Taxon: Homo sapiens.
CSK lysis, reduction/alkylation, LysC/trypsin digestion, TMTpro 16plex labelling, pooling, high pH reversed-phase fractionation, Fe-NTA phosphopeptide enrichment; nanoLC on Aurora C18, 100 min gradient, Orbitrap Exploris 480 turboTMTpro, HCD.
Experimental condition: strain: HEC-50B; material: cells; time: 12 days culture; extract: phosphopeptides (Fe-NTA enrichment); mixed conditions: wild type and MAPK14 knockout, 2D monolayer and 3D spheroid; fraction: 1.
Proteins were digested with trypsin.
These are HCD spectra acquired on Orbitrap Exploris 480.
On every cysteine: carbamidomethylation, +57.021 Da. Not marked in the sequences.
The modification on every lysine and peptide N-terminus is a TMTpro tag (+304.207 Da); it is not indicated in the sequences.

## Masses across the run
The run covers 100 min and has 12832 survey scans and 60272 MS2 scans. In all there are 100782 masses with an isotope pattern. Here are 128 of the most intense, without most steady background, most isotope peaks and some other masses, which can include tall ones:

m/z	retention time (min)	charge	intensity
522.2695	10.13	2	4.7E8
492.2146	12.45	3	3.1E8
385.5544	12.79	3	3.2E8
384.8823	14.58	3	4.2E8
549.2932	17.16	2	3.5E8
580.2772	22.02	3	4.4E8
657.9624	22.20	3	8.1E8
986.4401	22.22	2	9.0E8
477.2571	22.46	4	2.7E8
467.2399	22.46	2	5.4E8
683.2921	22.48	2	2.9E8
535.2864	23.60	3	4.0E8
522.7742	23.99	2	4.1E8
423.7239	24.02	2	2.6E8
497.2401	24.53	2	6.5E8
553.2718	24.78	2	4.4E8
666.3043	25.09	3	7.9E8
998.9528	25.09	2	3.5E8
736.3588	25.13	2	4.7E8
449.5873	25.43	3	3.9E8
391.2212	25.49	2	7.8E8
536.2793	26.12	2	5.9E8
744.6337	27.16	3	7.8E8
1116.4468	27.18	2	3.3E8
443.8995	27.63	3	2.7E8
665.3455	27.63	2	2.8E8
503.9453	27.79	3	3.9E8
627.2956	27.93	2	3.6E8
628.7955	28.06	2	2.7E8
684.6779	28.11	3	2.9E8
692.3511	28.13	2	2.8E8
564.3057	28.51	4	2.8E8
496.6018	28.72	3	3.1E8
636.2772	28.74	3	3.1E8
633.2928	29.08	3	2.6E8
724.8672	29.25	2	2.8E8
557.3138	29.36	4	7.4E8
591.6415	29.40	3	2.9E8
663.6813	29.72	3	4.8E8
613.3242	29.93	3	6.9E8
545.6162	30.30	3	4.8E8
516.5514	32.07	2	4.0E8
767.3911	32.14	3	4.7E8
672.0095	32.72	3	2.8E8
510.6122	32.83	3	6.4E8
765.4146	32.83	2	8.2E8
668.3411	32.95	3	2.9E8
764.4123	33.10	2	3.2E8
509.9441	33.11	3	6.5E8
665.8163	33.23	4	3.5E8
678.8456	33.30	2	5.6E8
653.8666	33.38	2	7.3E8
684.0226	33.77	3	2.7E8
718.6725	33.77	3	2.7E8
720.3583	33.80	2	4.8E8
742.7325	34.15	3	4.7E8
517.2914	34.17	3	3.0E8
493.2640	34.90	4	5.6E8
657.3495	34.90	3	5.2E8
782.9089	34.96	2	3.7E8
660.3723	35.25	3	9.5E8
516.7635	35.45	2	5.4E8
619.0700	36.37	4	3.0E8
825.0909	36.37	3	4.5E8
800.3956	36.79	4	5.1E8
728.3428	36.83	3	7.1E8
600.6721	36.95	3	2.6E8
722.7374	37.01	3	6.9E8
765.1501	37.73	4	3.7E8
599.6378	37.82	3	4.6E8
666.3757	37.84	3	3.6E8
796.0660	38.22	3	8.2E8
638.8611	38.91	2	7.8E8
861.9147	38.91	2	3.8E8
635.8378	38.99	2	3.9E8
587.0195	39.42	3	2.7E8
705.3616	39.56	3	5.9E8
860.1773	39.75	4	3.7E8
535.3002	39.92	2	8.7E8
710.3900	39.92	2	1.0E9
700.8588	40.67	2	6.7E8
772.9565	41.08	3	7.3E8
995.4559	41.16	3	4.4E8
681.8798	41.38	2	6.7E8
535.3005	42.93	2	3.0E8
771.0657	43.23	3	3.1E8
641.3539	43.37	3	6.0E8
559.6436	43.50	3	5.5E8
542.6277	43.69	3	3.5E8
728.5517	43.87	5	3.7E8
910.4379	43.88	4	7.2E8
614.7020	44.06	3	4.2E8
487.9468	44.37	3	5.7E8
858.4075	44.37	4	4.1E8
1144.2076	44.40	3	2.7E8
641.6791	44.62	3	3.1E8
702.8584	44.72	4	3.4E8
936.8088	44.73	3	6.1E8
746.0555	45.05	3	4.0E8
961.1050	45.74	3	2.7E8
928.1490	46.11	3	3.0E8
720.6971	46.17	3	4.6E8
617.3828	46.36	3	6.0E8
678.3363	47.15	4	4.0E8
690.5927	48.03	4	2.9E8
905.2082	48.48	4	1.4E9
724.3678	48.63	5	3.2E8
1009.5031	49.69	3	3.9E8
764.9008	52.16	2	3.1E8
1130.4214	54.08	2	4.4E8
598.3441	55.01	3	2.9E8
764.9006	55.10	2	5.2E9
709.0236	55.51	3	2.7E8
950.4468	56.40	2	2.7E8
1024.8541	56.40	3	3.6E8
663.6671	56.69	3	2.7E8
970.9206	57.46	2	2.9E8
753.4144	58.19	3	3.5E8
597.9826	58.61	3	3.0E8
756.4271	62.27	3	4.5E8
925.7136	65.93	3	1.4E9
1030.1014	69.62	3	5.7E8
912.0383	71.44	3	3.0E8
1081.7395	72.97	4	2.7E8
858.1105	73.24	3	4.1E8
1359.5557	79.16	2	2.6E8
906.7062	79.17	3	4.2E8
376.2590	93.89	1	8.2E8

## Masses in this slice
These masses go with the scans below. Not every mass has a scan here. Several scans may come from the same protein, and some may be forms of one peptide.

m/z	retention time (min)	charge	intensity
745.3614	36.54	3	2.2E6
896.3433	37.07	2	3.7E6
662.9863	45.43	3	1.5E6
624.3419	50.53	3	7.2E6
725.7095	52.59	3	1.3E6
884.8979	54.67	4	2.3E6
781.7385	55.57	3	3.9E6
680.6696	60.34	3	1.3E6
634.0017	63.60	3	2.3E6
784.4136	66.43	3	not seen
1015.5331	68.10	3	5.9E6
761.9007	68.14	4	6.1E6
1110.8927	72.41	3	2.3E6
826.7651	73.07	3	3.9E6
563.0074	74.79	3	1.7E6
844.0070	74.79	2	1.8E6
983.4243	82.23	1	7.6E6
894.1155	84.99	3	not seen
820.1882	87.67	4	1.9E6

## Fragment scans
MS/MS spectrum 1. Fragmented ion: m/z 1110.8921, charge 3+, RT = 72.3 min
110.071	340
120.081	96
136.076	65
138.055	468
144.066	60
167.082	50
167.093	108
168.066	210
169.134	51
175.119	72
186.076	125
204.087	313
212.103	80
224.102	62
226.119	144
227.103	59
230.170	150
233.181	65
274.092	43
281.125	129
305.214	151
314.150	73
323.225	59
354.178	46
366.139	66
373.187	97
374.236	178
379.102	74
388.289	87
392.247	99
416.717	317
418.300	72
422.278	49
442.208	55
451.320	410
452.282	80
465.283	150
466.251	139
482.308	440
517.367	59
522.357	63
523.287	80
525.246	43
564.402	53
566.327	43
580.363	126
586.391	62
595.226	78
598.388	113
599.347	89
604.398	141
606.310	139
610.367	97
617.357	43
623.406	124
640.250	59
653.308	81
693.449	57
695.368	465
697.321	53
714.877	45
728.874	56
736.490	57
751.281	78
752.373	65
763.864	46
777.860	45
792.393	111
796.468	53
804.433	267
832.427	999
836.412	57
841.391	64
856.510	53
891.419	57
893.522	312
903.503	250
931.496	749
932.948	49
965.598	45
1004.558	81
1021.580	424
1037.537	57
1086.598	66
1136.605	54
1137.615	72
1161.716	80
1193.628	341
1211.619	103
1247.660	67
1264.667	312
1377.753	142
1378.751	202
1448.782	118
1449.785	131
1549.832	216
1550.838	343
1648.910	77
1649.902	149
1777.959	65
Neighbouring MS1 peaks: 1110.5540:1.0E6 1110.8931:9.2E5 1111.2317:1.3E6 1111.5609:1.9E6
Assigned peaks: 175.119: y1+, 482.308: y4+, 610.367: y5+, 796.468: y7+, 893.522: y8+, 1021.580: y9+, 1136.605: y10+, 1193.628: y11+, 1264.667: y12+, 1377.753: y13+, 1448.782: y14+, 1549.832: y15+, 1648.910: y16+, 452.282: b1+, 566.327: b3+, 695.368: b4+, 832.427: b5+, 416.717: b5++, 931.496: b6+, 466.251: b6++, 841.391: b12++, 465.283: y4-NH3+, 1004.558: y9-NH3+, 1211.619: b9-H3PO4+, 606.310: b9-H3PO4++, 792.393: b12-H3PO4++, 804.433: a5+, 903.503: a6+, 212.103: PN internal, 226.119: QP internal, 373.187: PFQ internal, 379.102: PNS[Phospho] internal, 751.281: PNS[Phospho]PFQ internal, 110.071: immonium H, 120.081: immonium F, 305.214: whole tag, 1137.615: y10+ 13C, 1378.751: y13+ 13C, 1449.785: y14+ 13C, 1550.838: y15+ 13C, 1649.902: y16+ 13C
Candidate sequences:
- FGGEHVPNS[Phospho]PFQVTALAGDQPSVQPPLR picked at isotope +1, very strong, 98%
Source protein: Filamin-A (FLNA, P21333)

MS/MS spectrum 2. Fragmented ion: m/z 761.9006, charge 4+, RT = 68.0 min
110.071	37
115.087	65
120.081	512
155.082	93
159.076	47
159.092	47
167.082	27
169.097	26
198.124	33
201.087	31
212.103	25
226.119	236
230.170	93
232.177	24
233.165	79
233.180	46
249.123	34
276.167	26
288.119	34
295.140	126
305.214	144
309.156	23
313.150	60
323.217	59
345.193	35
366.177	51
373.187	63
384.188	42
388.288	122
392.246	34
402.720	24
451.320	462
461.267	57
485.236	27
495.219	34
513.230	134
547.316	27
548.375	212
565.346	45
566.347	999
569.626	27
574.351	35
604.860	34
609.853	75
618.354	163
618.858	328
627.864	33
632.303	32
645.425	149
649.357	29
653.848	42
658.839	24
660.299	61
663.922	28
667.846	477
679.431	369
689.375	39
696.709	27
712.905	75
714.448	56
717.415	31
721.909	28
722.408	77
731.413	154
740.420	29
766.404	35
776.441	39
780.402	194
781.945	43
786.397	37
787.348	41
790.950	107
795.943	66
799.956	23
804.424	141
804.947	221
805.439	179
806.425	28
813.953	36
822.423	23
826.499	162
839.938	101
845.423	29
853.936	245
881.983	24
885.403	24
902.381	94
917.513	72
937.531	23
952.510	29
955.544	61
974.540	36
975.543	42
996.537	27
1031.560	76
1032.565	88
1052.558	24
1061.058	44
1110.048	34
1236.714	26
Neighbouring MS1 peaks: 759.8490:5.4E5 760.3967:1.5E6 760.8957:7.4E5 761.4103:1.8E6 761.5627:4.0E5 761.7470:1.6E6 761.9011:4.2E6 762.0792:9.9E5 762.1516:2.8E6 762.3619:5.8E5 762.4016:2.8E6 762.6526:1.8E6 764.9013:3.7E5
Assigned peaks: 451.320: y1+, 566.347: y2+, 679.431: y3+, 826.499: y4+, 955.544: y5+, 392.246: b1+, 902.381: b5+, 667.846: b6++, 780.402: b8++, 853.936: b9++, 1110.048: b15++, 937.531: y5-H2O+, 461.267: b2-H3PO4+, 574.351: b3-H3PO4+, 689.375: b4-H3PO4+, 1236.714: b6-H3PO4+, 618.858: b6-H3PO4++, 658.839: b6-H2O++, 731.413: b8-H3PO4++, 804.947: b9-H3PO4++, 845.423: b9-NH3++, 881.983: b11-H3PO4++, 996.537: b14-H3PO4++, 1061.058: b15-H3PO4++, 155.082: PG internal, 159.076: AS internal, 198.124: PQ-CO internal, 201.087: AE internal, 226.119: PQ internal, 288.119: SAE internal, 313.150: PGAS internal, 373.187: PQF internal, 384.188: PGASA internal, 513.230: PGASAE internal, 120.081: immonium F, 305.214: whole tag
Candidate sequences:
- SS[Phospho]LDDKPQFPGASAEFIDK, strong, 90%
- S[Phospho]SLDDKPQFPGASAEFIDK, very weak, 5%
Source protein: 2-oxoisovalerate dehydrogenase subunit alpha, mitochondrial (BCKDHA, P12694)

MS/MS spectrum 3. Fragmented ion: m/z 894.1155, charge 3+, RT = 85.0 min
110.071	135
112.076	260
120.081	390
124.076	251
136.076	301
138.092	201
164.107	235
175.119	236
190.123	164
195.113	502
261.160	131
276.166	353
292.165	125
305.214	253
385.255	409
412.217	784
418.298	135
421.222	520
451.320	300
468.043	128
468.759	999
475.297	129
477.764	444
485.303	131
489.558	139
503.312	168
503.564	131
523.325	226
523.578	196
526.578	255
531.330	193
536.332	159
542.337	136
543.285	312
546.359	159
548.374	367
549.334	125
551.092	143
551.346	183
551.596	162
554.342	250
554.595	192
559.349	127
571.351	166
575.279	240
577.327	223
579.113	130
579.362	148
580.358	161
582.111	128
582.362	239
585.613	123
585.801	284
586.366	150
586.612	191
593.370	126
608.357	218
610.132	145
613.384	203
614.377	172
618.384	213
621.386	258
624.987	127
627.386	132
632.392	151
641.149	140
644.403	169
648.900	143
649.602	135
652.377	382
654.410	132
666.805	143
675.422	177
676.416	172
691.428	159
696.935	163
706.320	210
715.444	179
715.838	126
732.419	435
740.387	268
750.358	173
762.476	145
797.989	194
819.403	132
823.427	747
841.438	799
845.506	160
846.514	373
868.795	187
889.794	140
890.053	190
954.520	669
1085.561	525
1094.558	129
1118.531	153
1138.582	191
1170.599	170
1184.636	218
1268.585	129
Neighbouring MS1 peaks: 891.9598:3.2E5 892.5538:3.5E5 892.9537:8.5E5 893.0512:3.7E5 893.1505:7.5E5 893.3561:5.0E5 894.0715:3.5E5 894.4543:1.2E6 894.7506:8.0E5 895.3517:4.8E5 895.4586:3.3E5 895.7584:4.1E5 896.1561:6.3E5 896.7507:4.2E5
Assigned peaks: 175.119: y1+, 385.255: y3+, 750.358: y6+, 577.327: b4+, 740.387: b5+, 841.438: b6+, 954.520: b7+, 1085.561: b8+, 1184.636: b9+, 652.377: y6-H3PO4+, 1138.582: y11-H3PO4+, 823.427: b6-H2O+, 549.334: a4+, 120.081: immonium F, 136.076: immonium Y, 305.214: whole tag
Candidate sequences:
- GAGSYTIMVLFADQATPTS[Phospho]PIR, strong, 85%
Source protein: Filamin-A (FLNA, P21333)

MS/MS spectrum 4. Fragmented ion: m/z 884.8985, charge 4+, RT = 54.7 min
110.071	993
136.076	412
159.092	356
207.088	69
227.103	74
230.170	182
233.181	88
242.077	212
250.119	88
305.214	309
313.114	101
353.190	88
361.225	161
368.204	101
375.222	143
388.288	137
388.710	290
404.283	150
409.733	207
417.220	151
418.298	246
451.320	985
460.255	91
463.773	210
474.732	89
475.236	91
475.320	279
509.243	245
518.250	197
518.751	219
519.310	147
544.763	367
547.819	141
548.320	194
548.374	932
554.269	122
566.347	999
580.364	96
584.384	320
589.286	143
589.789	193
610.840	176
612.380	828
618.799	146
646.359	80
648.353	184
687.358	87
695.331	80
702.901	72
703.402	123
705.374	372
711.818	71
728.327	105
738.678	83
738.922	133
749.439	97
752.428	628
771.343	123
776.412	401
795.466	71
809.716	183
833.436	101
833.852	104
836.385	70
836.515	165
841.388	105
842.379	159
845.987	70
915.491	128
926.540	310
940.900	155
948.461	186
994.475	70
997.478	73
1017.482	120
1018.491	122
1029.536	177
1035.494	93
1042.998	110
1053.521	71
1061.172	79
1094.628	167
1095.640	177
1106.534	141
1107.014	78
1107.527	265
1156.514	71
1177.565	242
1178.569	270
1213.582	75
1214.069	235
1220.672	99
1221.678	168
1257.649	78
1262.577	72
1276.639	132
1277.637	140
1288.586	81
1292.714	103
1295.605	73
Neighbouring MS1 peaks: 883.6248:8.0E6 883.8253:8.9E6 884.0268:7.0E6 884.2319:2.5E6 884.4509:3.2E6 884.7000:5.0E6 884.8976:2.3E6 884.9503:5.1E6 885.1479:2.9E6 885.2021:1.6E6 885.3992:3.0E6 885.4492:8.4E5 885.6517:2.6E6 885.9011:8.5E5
Assigned peaks: 451.320: y1+, 566.347: y2+, 752.428: y3+, 915.491: y4+, 1029.536: y5+, 1257.649: y7+, 418.298: b1+, 475.320: b2+, 612.380: b3+, 749.439: b4+, 375.222: b4++, 1017.482: b6+, 509.243: b6++, 368.204: y3-NH3++, 409.733: b5-H3PO4++, 460.255: b6-H3PO4++, 618.799: b9-H3PO4++, 584.384: a3+, 110.071: immonium H, 136.076: immonium Y, 159.092: immonium W, 305.214: whole tag, 1018.491: b6+ 13C
Candidate sequences:
- IGHHS[Phospho]TSDDS[Phospho]SAYRSVDEVNYWDK, very weak, 30%
- IGHHS[Phospho]TSDDSS[Phospho]AYRSVDEVNYWDK, very weak, 25%
- IGHHS[Phospho]TSDDSSAYRS[Phospho]VDEVNYWDK, very weak, 20%
- IGHHS[Phospho]TSDDSSAY[Phospho]RSVDEVNYWDK, very weak, 10%
Source protein: 2-oxoisovalerate dehydrogenase subunit alpha, mitochondrial (BCKDHA, P12694)

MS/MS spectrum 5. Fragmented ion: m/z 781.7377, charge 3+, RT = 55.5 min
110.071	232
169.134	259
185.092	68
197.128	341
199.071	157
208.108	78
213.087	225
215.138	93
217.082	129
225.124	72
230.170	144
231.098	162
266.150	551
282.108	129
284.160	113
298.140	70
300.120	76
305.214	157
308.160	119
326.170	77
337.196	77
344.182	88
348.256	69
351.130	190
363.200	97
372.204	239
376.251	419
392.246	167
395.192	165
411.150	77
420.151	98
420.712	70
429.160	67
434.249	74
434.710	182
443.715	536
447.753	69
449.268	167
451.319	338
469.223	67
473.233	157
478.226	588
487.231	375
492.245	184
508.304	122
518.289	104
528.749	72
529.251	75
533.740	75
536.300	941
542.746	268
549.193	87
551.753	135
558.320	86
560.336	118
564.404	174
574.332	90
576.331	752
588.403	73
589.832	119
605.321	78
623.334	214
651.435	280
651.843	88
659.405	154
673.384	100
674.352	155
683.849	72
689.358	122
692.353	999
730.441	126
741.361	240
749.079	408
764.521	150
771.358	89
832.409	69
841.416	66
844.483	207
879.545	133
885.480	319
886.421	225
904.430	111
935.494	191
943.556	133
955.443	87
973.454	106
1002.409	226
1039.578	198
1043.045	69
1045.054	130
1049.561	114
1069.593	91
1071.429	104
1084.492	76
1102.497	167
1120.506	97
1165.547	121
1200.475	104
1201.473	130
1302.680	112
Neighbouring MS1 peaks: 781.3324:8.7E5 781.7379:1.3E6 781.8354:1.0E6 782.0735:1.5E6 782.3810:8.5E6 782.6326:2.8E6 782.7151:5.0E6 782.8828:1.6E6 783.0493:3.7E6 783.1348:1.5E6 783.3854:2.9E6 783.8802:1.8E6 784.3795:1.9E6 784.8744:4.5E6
Assigned peaks: 451.319: y1+, 564.404: y2+, 651.435: y3+, 764.521: y4+, 879.545: y5+, 1039.578: y6+, 376.251: b1+, 560.336: b3+, 659.405: b4+, 730.441: b5+, 844.483: b6+, 943.556: b7+, 623.334: y8-H3PO4++, 1302.680: y9-H3PO4+, 651.843: y9-H3PO4++, 935.494: y15-H3PO4++, 1069.593: b9-H3PO4+, 683.849: b11-H3PO4++, 741.361: b12-H3PO4++, 841.416: b14-H3PO4++, 348.256: a1+, 749.079: precursor-H3PO4+++, 266.150: PSV-H2O internal, 284.160: PSV internal, 110.071: immonium H, 305.214: whole tag
Candidate sequences:
- APSVANVGS[Phospho]HCDLSLK, very strong, 99%
Source protein: Filamin-A (FLNA, P21333)

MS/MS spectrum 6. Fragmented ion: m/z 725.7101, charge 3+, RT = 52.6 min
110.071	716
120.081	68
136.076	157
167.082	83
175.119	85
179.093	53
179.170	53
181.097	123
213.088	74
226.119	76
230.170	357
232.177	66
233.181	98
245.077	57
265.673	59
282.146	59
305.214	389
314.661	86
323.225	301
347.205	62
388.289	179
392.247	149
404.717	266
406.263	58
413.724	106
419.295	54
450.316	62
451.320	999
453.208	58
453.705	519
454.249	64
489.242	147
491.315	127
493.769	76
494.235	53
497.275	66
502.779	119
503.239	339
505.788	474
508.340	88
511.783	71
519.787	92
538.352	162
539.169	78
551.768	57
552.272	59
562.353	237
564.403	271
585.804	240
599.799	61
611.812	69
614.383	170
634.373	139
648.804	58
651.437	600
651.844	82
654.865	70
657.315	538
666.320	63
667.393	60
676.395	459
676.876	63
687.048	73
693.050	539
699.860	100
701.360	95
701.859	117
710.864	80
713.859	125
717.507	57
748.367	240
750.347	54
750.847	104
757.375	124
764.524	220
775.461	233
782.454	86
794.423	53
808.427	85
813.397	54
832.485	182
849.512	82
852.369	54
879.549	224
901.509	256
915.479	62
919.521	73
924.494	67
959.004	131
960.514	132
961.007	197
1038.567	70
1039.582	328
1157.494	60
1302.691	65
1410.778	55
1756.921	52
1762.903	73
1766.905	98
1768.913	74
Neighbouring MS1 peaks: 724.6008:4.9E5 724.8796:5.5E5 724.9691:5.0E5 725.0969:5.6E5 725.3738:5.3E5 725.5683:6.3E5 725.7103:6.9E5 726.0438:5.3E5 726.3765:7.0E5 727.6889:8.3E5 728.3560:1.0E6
Compared with scan 5, this peptide measures about 168.08 Da lighter. Recurring here: scan 5's y1+, y2+, y3+, y4+, y5+ and y6+. Moved by the same mass: scan 5's b3+ to 392.247 (b1+ here), b4+ to 491.315 (b2+ here), b5+ to 562.353 (b3+ here), b6+ to 676.395 (b4+ here), b7+ to 775.461 (b5+ here).
Assigned peaks: 451.320: y1+, 564.403: y2+, 651.437: y3+, 764.524: y4+, 879.549: y5+, 1039.582: y6+, 392.247: b1+, 491.315: b2+, 562.353: b3+, 676.395: b4+, 775.461: b5+, 832.485: b6+, 511.783: y6-NH3++, 1302.691: y9-H3PO4+, 651.844: y9-H3PO4++, 901.509: b7-H3PO4+, 1038.567: b8-H3PO4+, 519.787: b8-H3PO4++, 599.799: b9-H3PO4++, 657.315: b10-H3PO4++, 713.859: b11-H3PO4++, 757.375: b12-H3PO4++, 693.050: precursor-H3PO4+++, 110.071: immonium H, 305.214: whole tag
Candidate sequences:
- SVANVGS[Phospho]HCDLSLK, very strong, 99%
Source protein: Filamin-A (FLNA, P21333)

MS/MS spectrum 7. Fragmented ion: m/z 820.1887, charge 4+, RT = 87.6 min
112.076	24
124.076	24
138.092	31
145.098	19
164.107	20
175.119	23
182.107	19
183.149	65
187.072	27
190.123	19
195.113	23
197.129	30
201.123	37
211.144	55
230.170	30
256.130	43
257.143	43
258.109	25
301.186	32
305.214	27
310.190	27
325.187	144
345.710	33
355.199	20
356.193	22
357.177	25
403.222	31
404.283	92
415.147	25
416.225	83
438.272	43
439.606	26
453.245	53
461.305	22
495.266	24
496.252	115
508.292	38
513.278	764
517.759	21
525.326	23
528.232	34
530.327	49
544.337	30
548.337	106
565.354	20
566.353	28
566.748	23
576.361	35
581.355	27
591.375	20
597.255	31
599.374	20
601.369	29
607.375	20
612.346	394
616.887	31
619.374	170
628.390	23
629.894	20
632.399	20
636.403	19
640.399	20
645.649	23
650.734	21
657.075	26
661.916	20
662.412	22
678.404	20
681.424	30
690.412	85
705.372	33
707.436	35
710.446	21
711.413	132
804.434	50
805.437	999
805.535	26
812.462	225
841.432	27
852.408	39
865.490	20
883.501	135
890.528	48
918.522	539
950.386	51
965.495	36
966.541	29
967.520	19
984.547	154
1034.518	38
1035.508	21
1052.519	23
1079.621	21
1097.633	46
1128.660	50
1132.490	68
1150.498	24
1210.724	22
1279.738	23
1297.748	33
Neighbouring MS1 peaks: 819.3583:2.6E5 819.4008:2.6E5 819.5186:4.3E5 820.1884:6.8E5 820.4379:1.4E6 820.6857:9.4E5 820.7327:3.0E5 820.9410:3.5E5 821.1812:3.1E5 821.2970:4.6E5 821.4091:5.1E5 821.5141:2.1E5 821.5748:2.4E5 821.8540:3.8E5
Assigned peaks: 175.119: y1+, 416.225: y4+, 513.278: y5+, 257.143: y5++, 612.346: y6+, 711.413: y7+, 812.462: y8+, 883.501: y9+, 984.547: y10+, 1097.633: y11+, 1210.724: y12+, 1297.748: y13+, 404.283: b1+, 461.305: b2+, 548.337: b3+, 619.374: b4+, 690.412: b5+, 805.437: b6+, 918.522: b7+, 1128.660: b9+, 495.266: y5-H2O+, 496.252: y5-NH3+, 865.490: y9-H2O+, 966.541: y10-H2O+, 967.520: y10-NH3+, 1079.621: y11-H2O+, 1279.738: y13-H2O+, 530.327: b3-H2O+, 601.369: b4-H2O+, 591.375: a4+, 662.412: a5+, 890.528: a7+, 183.149: IP-CO internal, 187.072: AD internal, 195.113: PP internal, 197.129: VP internal, 201.123: LS internal, 211.144: IP internal, 258.109: AAD internal, 325.187: PIN internal, 438.272: IPIN internal, 305.214: whole tag
Candidate sequences:
- VGSAADIPINIS[Phospho]ETDLSLLTATVVPPSGR, weak, 55%
- VGSAADIPINISET[Phospho]DLSLLTATVVPPSGR, very weak, 35%
- VGSAADIPINISETDLS[Phospho]LLTATVVPPSGR, very weak, 10%
Source protein: Filamin-A (FLNA, P21333)

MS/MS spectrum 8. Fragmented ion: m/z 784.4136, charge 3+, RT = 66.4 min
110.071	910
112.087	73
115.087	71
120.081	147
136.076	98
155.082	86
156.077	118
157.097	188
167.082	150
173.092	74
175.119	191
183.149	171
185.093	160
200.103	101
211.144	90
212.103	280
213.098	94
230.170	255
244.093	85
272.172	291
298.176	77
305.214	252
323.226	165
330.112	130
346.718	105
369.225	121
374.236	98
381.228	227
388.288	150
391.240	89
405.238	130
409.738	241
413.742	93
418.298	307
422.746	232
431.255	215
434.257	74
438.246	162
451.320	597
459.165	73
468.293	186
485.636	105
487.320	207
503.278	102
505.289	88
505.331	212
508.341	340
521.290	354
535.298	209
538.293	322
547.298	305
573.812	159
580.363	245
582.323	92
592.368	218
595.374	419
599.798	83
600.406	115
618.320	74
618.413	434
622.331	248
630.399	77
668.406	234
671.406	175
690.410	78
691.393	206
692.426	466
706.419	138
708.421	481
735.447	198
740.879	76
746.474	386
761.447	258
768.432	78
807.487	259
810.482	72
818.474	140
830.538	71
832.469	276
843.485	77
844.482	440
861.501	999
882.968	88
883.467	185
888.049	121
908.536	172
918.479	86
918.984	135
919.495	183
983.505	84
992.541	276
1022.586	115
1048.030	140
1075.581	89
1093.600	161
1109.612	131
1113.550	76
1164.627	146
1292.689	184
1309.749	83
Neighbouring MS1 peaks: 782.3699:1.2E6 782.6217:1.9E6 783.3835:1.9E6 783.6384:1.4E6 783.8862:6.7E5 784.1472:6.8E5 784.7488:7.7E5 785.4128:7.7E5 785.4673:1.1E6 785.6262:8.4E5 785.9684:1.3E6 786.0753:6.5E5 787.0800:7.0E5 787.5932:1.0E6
Assigned peaks: 451.320: y1+, 508.341: y2+, 595.374: y3+, 692.426: y4+, 346.718: y4++, 418.298: b1+, 505.331: b2+, 618.413: b3+, 746.474: b4+, 861.501: b5+, 992.541: b6+, 1164.627: b8+, 1292.689: b9+, 761.447: y5-H3PO4+, 381.228: y5-H3PO4++, 918.479: y15-H3PO4++, 487.320: b2-H2O+, 600.406: b3-H2O+, 843.485: b5-H2O+, 1075.581: b7-H2O+, 305.214: whole tag, 918.984: y15-H3PO4++ 13C
Candidate sequences:
- ISIQDMTAQVTS[Phospho]PSGK, very strong, 98%
Source protein: Filamin-A (FLNA, P21333)

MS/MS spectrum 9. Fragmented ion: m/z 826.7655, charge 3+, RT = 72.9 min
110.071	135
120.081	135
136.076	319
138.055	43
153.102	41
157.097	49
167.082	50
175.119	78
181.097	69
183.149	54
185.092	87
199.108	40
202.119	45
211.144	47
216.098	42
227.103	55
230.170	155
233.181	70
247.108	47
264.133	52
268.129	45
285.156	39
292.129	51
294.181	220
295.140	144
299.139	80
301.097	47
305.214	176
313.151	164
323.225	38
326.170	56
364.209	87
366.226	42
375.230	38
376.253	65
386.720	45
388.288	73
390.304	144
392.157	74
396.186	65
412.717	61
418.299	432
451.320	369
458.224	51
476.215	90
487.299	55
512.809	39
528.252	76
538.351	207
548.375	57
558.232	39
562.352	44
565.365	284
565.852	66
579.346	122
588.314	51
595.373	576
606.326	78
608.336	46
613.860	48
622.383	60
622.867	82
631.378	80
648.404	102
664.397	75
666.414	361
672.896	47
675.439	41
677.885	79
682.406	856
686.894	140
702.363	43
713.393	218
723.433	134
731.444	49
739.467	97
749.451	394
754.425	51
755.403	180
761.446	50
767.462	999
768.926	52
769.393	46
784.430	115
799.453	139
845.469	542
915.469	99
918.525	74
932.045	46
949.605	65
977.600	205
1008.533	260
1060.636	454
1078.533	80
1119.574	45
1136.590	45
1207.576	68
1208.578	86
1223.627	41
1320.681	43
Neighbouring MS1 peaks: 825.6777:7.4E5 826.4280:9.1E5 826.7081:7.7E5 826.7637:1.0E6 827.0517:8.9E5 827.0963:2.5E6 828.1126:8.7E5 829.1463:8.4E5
Assigned peaks: 451.320: y1+, 538.351: y2+, 595.373: y3+, 682.406: y4+, 845.469: y5+, 1008.533: y6+, 1136.590: y7+, 1223.627: y8+, 1320.681: y9+, 418.299: b1+, 565.365: b2+, 666.414: b3+, 767.462: b4+, 977.600: b6+, 664.397: y4-H2O+, 1119.574: y7-NH3+, 702.363: y10-H3PO4++, 648.404: b3-H2O+, 749.451: b4-H2O+, 1060.636: b7-H3PO4+, 390.304: a1+, 739.467: a4+, 949.605: a6+, 157.097: PS-CO internal, 167.082: PS-H2O internal, 181.097: TP-H2O internal, 183.149: PL-CO internal, 185.092: PS internal, 199.108: TP internal, 211.144: PL internal, 216.098: SQ internal, 264.133: QY-CO internal, 292.129: QY internal, 295.140: PSQ-H2O internal, 313.151: PSQ internal, 392.157: PLT[Phospho] internal, 476.215: PSQY internal, 120.081: immonium F, 136.076: immonium Y, 305.214: whole tag
Candidate sequences:
- IFTTPLT[Phospho]PSQYYSGSK, very strong, 99%
Source protein: Centromere protein F (CENPF, P49454)

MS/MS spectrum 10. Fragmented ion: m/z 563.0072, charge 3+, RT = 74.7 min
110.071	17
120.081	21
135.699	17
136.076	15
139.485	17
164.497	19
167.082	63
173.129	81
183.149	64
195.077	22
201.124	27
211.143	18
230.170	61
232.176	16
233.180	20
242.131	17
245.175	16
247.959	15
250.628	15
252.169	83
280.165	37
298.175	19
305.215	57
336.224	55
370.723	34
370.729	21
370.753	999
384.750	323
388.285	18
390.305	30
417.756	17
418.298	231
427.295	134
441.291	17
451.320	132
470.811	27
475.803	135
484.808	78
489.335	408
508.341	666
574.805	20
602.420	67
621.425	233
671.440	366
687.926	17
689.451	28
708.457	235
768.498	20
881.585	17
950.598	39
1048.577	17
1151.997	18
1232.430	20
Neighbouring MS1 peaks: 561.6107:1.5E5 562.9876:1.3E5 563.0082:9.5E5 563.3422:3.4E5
Assigned peaks: 451.320: y1+, 508.341: y2+, 621.425: y3+, 708.457: y4+, 418.298: b1+, 489.335: b2+, 602.420: b3+, 671.440: b4-H3PO4+, 768.498: b5-H3PO4+, 881.585: b6-H3PO4+, 1048.577: b7-H2O+, 390.305: a1+, 173.129: LS-CO internal, 183.149: PL-CO internal, 201.124: LS internal, 211.143: PL internal, 280.165: PLS-H2O internal, 298.175: PLS internal, 305.215: whole tag
Candidate sequences:
- LALS[Phospho]PLSLGK, very strong, 99%
Source protein: Centromere protein F (CENPF, P49454)

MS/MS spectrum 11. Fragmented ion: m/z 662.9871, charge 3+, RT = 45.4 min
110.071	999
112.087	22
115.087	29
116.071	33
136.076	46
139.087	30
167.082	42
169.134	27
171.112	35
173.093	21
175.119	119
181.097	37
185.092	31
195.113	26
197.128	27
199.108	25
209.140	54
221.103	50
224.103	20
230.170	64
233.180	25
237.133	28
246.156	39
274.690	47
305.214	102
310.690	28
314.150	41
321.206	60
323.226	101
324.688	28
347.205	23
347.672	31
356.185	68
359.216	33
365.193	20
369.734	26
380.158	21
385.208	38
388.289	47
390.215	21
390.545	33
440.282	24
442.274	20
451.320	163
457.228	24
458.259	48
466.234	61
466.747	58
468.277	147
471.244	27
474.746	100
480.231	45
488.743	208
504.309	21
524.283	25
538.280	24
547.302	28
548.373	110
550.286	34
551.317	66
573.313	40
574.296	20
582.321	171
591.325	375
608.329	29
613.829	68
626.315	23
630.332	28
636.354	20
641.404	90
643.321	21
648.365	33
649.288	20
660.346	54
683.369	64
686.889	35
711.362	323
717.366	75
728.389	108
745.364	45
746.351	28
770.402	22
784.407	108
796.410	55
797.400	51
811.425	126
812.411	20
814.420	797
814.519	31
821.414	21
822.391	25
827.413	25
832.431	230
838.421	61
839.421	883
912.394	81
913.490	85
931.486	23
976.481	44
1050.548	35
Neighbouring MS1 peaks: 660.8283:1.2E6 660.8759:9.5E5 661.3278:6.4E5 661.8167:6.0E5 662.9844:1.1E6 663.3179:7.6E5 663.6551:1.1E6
Assigned peaks: 175.119: y1+, 246.156: y2+, 347.205: y3+, 591.325: y5+, 912.394: y8+, 468.277: b1+, 582.321: b2+, 711.362: b3+, 839.421: b4+, 976.481: b5+, 488.743: b5++, 538.280: b6++, 573.313: y5-H2O+, 574.296: y5-NH3+, 660.346: y6-H3PO4+, 717.366: y7-H3PO4+, 814.420: y8-H3PO4+, 913.490: y9-H3PO4+, 1050.548: y10-H3PO4+, 821.414: b4-H2O+, 822.391: b4-NH3+, 480.231: b5-NH3++, 440.282: a1+, 683.369: a3+, 811.425: a4+, 169.134: VP-CO internal, 173.093: TA internal, 197.128: VP internal, 209.140: HV-CO internal, 237.133: HV internal, 365.193: QHV internal, 110.071: immonium H, 112.087: immonium R-NH3, 136.076: immonium Y, 305.214: whole tag
Candidate sequences:
- YNEQHVPGS[Phospho]PFTAR, very strong, 99%
Source protein: Filamin-A (FLNA, P21333)

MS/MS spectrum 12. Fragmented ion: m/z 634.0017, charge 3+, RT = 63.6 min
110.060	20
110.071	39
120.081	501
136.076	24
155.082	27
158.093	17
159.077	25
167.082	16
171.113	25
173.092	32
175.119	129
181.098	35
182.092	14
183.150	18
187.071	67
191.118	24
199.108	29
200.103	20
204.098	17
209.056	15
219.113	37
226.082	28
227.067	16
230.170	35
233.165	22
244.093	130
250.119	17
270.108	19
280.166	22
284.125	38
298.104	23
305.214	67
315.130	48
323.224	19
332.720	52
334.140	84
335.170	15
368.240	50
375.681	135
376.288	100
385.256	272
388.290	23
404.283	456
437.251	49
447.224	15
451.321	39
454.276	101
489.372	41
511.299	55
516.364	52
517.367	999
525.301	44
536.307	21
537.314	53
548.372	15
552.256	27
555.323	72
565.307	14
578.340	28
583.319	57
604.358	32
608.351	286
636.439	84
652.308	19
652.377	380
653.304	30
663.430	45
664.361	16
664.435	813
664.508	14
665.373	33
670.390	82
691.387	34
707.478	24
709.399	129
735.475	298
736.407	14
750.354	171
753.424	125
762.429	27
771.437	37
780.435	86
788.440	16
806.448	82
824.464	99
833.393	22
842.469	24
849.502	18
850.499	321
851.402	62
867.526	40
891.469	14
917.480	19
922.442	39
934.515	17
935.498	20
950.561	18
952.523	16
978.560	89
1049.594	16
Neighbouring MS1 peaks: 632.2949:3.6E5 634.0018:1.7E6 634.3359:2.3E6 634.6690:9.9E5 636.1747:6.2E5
Relative to scan 3, the neutral mass is about 780.34 Da lighter. The peaks in common include scan 3's y1+, y3+ and y6+.
Assigned peaks: 175.119: y1+, 385.256: y3+, 552.256: y4+, 653.304: y5+, 750.354: y6+, 375.681: y6++, 851.402: y7+, 922.442: y8+, 404.283: b1+, 517.367: b2+, 664.435: b3+, 735.475: b4+, 850.499: b5+, 978.560: b6+, 1049.594: b7+, 158.093: y1-NH3+, 454.276: y4-H3PO4+, 555.323: y5-H3PO4+, 652.377: y6-H3PO4+, 753.424: y7-H3PO4+, 833.393: y7-H2O+, 824.464: y8-H3PO4+, 952.523: y9-H3PO4+, 376.288: a1+, 489.372: a2+, 636.439: a3+, 707.478: a4+, 950.561: a6+, 155.082: AT-H2O internal, 159.077: AD-CO internal, 171.113: TP-CO internal, 173.092: AT internal, 181.098: TP-H2O internal, 187.071: AD internal, 191.118: FA-CO internal, 199.108: TP internal, 200.103: QA internal, 219.113: FA internal, 244.093: DQ internal, 315.130: ADQ internal, 334.140: FAD internal, 447.224: LFAD internal, 120.081: immonium F, 305.214: whole tag
Candidate sequences:
- VLFADQATPTS[Phospho]PIR, very strong, 99%
Source protein: Filamin-A (FLNA, P21333)

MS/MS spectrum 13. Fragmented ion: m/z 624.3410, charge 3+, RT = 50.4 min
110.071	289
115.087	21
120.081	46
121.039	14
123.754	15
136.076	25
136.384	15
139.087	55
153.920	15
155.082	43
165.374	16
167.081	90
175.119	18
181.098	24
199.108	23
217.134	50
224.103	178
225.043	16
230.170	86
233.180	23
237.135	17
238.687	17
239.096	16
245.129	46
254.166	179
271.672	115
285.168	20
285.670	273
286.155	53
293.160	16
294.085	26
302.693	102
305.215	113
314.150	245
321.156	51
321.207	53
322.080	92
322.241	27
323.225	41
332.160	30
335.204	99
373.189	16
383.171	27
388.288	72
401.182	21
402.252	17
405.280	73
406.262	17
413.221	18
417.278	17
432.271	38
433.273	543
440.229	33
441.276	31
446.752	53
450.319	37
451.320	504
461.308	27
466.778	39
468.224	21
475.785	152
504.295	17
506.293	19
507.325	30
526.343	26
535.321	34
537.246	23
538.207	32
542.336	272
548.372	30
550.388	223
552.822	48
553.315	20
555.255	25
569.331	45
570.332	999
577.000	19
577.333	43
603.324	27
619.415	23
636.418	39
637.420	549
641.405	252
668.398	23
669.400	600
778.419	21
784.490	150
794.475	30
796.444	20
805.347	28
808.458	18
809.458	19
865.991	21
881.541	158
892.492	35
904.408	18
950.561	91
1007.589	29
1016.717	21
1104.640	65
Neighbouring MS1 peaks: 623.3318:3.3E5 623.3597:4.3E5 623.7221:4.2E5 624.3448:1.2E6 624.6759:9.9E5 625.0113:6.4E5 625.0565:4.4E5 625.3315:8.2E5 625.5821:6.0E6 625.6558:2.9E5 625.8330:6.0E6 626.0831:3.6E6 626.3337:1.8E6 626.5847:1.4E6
Assigned peaks: 451.320: y1+, 550.388: y2+, 637.420: y3+, 784.490: y4+, 881.541: y5+, 441.276: y5++, 433.273: b1+, 570.332: b2+, 285.670: b2++, 669.400: b3+, 335.204: b3++, 619.415: y3-H2O+, 432.271: y5-H2O++, 950.561: y6-H3PO4+, 475.785: y6-H3PO4++, 1007.589: y7-H3PO4+, 504.295: y7-H3PO4++, 1104.640: y8-H3PO4+, 552.822: y8-H3PO4++, 892.492: b6-H3PO4+, 446.752: b6-H3PO4++, 405.280: a1+, 542.336: a2+, 641.405: a3+, 155.082: PG internal, 217.134: PF-CO internal, 237.135: HV internal, 245.129: PF internal, 314.150: PFS-H2O internal, 322.080: PGS[Phospho] internal, 332.160: PFS internal, 110.071: immonium H, 120.081: immonium F, 305.215: whole tag
Candidate sequences:
- QHVPGS[Phospho]PFSVK, very strong, 99%
Source protein: Filamin-A (FLNA, P21333)

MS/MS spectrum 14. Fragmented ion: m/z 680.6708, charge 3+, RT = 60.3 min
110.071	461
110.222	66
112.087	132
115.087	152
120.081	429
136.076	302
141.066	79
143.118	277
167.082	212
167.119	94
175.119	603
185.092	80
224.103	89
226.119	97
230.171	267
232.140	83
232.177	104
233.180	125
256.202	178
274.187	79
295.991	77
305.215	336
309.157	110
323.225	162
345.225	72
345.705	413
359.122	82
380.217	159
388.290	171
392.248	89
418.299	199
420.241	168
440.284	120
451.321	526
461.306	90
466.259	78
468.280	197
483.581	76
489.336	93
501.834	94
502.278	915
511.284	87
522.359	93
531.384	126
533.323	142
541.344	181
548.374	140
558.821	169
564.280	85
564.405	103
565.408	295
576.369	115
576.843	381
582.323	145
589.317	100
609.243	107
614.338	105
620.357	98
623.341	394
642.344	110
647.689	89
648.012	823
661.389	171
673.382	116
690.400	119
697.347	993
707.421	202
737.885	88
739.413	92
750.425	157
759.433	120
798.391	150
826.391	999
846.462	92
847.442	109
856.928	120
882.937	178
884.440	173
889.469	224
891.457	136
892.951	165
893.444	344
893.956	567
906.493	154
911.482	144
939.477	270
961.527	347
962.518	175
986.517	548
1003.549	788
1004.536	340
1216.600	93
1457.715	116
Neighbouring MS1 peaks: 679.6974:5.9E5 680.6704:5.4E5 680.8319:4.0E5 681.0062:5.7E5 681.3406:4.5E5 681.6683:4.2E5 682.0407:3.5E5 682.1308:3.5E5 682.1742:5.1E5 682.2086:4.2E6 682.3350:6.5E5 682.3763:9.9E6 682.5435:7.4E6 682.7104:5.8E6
Assigned peaks: 175.119: y1+, 274.187: y2+, 690.400: y5+, 345.705: y5++, 468.280: b1+, 582.323: b3+, 697.347: b4+, 826.391: b5+, 939.477: b6+, 673.382: y5-NH3+, 759.433: y6-H3PO4+, 380.217: y6-H3PO4++, 906.493: y7-H3PO4+, 1003.549: y8-H3PO4+, 502.278: y8-H3PO4++, 558.821: y9-H3PO4++, 623.341: y10-H3PO4++, 737.885: y13-H3PO4++, 440.284: a1+, 798.391: a5+, 911.482: a6+, 648.012: precursor-H3PO4+++, 359.122: GGDE internal, 112.087: immonium R-NH3, 120.081: immonium F, 136.076: immonium Y, 305.215: whole tag
Candidate sequences:
- YGGDEIPFS[Phospho]PYRVR, very strong, 99%
Source protein: Filamin-A (FLNA, P21333)

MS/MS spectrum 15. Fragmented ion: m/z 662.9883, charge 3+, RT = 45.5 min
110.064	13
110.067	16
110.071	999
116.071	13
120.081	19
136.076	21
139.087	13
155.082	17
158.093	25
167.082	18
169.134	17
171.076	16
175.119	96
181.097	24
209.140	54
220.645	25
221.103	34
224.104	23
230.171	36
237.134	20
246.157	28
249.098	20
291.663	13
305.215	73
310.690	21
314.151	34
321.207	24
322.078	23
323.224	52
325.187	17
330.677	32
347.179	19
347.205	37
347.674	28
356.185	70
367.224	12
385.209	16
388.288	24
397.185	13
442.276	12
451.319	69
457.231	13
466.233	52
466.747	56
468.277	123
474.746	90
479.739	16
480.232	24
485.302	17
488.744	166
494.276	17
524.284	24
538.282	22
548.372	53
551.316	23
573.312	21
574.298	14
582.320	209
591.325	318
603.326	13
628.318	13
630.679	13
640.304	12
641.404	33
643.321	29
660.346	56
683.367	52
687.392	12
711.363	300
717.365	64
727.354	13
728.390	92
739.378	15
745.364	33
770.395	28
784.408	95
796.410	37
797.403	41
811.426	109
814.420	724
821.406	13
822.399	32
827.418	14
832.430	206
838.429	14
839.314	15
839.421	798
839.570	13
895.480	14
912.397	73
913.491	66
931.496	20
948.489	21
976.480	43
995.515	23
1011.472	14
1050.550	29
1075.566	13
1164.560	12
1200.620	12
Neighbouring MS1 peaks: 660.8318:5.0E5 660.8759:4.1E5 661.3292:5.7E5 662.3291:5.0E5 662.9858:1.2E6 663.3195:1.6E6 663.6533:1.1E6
The same precursor as scan 11 and at about the same time. Recurring here: that scan's b5+, b5++, b6++, y1+, y2+, y3+, y5+ and y8+.
Assigned peaks: 175.119: y1+, 246.157: y2+, 347.205: y3+, 494.276: y4+, 591.325: y5+, 912.397: y8+, 1011.472: y9+, 468.277: b1+, 582.320: b2+, 711.363: b3+, 839.421: b4+, 976.480: b5+, 488.744: b5++, 538.282: b6++, 158.093: y1-NH3+, 573.312: y5-H2O+, 574.298: y5-NH3+, 660.346: y6-H3PO4+, 330.677: y6-H3PO4++, 717.365: y7-H3PO4+, 814.420: y8-H3PO4+, 913.491: y9-H3PO4+, 1050.550: y10-H3PO4+, 821.406: b4-H2O+, 822.399: b4-NH3+, 479.739: b5-H2O++, 480.232: b5-NH3++, 683.367: a3+, 811.426: a4+, 948.489: a5+, 155.082: PG internal, 209.140: HV-CO internal, 237.134: HV internal, 322.078: PGS[Phospho] internal, 110.071: immonium H, 120.081: immonium F, 136.076: immonium Y, 305.215: whole tag
Candidate sequences:
- YNEQHVPGS[Phospho]PFTAR, strong, 90%
Source protein: Filamin-A (FLNA, P21333)

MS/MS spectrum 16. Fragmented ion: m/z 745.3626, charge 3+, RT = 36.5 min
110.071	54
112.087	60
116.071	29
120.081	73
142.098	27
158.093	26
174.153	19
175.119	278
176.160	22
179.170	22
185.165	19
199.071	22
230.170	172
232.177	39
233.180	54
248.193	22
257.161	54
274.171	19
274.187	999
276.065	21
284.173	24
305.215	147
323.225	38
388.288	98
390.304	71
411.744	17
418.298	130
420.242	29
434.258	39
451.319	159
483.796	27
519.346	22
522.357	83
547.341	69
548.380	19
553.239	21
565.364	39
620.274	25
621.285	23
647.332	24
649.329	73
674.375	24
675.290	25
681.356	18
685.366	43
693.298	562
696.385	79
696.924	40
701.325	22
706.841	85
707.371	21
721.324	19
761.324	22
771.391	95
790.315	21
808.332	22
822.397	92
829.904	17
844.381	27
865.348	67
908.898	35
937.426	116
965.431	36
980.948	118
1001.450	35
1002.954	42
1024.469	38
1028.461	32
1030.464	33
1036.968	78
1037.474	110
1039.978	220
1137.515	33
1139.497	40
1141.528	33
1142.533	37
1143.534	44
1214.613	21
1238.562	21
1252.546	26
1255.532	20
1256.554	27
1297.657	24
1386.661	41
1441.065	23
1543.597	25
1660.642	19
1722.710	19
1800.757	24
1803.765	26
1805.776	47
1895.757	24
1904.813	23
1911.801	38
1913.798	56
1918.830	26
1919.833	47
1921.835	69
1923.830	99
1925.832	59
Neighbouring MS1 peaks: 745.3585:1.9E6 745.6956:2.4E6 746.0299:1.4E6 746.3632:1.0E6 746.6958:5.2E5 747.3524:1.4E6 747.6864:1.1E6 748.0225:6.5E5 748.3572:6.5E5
Assigned peaks: 175.119: y1+, 274.187: y2+, 693.298: y6+, 808.332: y7+, 865.348: y8+, 1297.657: y9+, 649.329: y9++, 706.841: y10++, 908.898: y13++, 418.298: b1+, 547.341: b2+, 707.371: b3+, 822.397: b4+, 937.426: b5+, 685.366: b6++, 771.391: b8++, 980.948: b12++, 158.093: y1-NH3+, 257.161: y2-NH3+, 675.290: y6-H2O+, 790.315: y7-H2O+, 390.304: a1+, 519.346: a2+, 276.065: CD internal, 112.087: immonium R-NH3, 305.215: whole tag
Candidate sequences:
- IECDDKGDGSCDVR, very strong, 99%
Source protein: Filamin-A (FLNA, P21333) (or a close relative)

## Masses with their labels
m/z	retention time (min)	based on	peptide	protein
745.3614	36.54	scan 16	IECDDKGDGSCDVR	FLNA (or a close relative)
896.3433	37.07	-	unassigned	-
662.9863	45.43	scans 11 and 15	YNEQHVPGS[Phospho]PFTAR	FLNA
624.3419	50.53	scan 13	QHVPGS[Phospho]PFSVK	FLNA
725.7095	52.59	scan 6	SVANVGS[Phospho]HCDLSLK	FLNA
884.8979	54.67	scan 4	IGHHS[Phospho]TSDDS[Phospho]SAYRSVDEVNYWDK (site uncertain)	BCKDHA
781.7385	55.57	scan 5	APSVANVGS[Phospho]HCDLSLK	FLNA
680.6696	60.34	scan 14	YGGDEIPFS[Phospho]PYRVR	FLNA
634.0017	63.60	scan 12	VLFADQATPTS[Phospho]PIR	FLNA
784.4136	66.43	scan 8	ISIQDMTAQVTS[Phospho]PSGK	FLNA
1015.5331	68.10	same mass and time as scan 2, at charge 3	SS[Phospho]LDDKPQFPGASAEFIDK (site uncertain)	BCKDHA
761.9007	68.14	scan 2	SS[Phospho]LDDKPQFPGASAEFIDK (site uncertain)	BCKDHA
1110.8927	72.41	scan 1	FGGEHVPNS[Phospho]PFQVTALAGDQPSVQPPLR picked at isotope +1	FLNA
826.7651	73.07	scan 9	IFTTPLT[Phospho]PSQYYSGSK	CENPF
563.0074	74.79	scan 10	LALS[Phospho]PLSLGK	CENPF
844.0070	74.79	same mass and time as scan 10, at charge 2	LALS[Phospho]PLSLGK	CENPF
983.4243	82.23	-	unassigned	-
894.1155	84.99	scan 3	GAGSYTIMVLFADQATPTS[Phospho]PIR	FLNA
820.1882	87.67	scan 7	VGSAADIPINIS[Phospho]ETDLSLLTATVVPPSGR (site uncertain)	FLNA

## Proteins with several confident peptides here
- Scans 1, 3, 5, 6, 7, 8, 11, 12, 13, 14, 15 and 16: 11 peptides of Filamin-A (FLNA, P21333). These scans cover residues 621-634, 842-863, 1622-1635, 1726-1753, 1938-1951, 1965-1993, 2123-2133, 2150-2165 and 2169-2184 of its 2647 residues. 1 of the peptides could also come from a close relative.
- Scans 2 and 4: 2 peptides of 2-oxoisovalerate dehydrogenase subunit alpha, mitochondrial (BCKDHA, P12694). These scans cover residues 46-64 and 333-356 of its 445 residues.
- Scans 9 and 10: 2 peptides of Centromere protein F (CENPF, P49454). These scans cover residues 148-163 and 3020-3029 of its 3114 residues.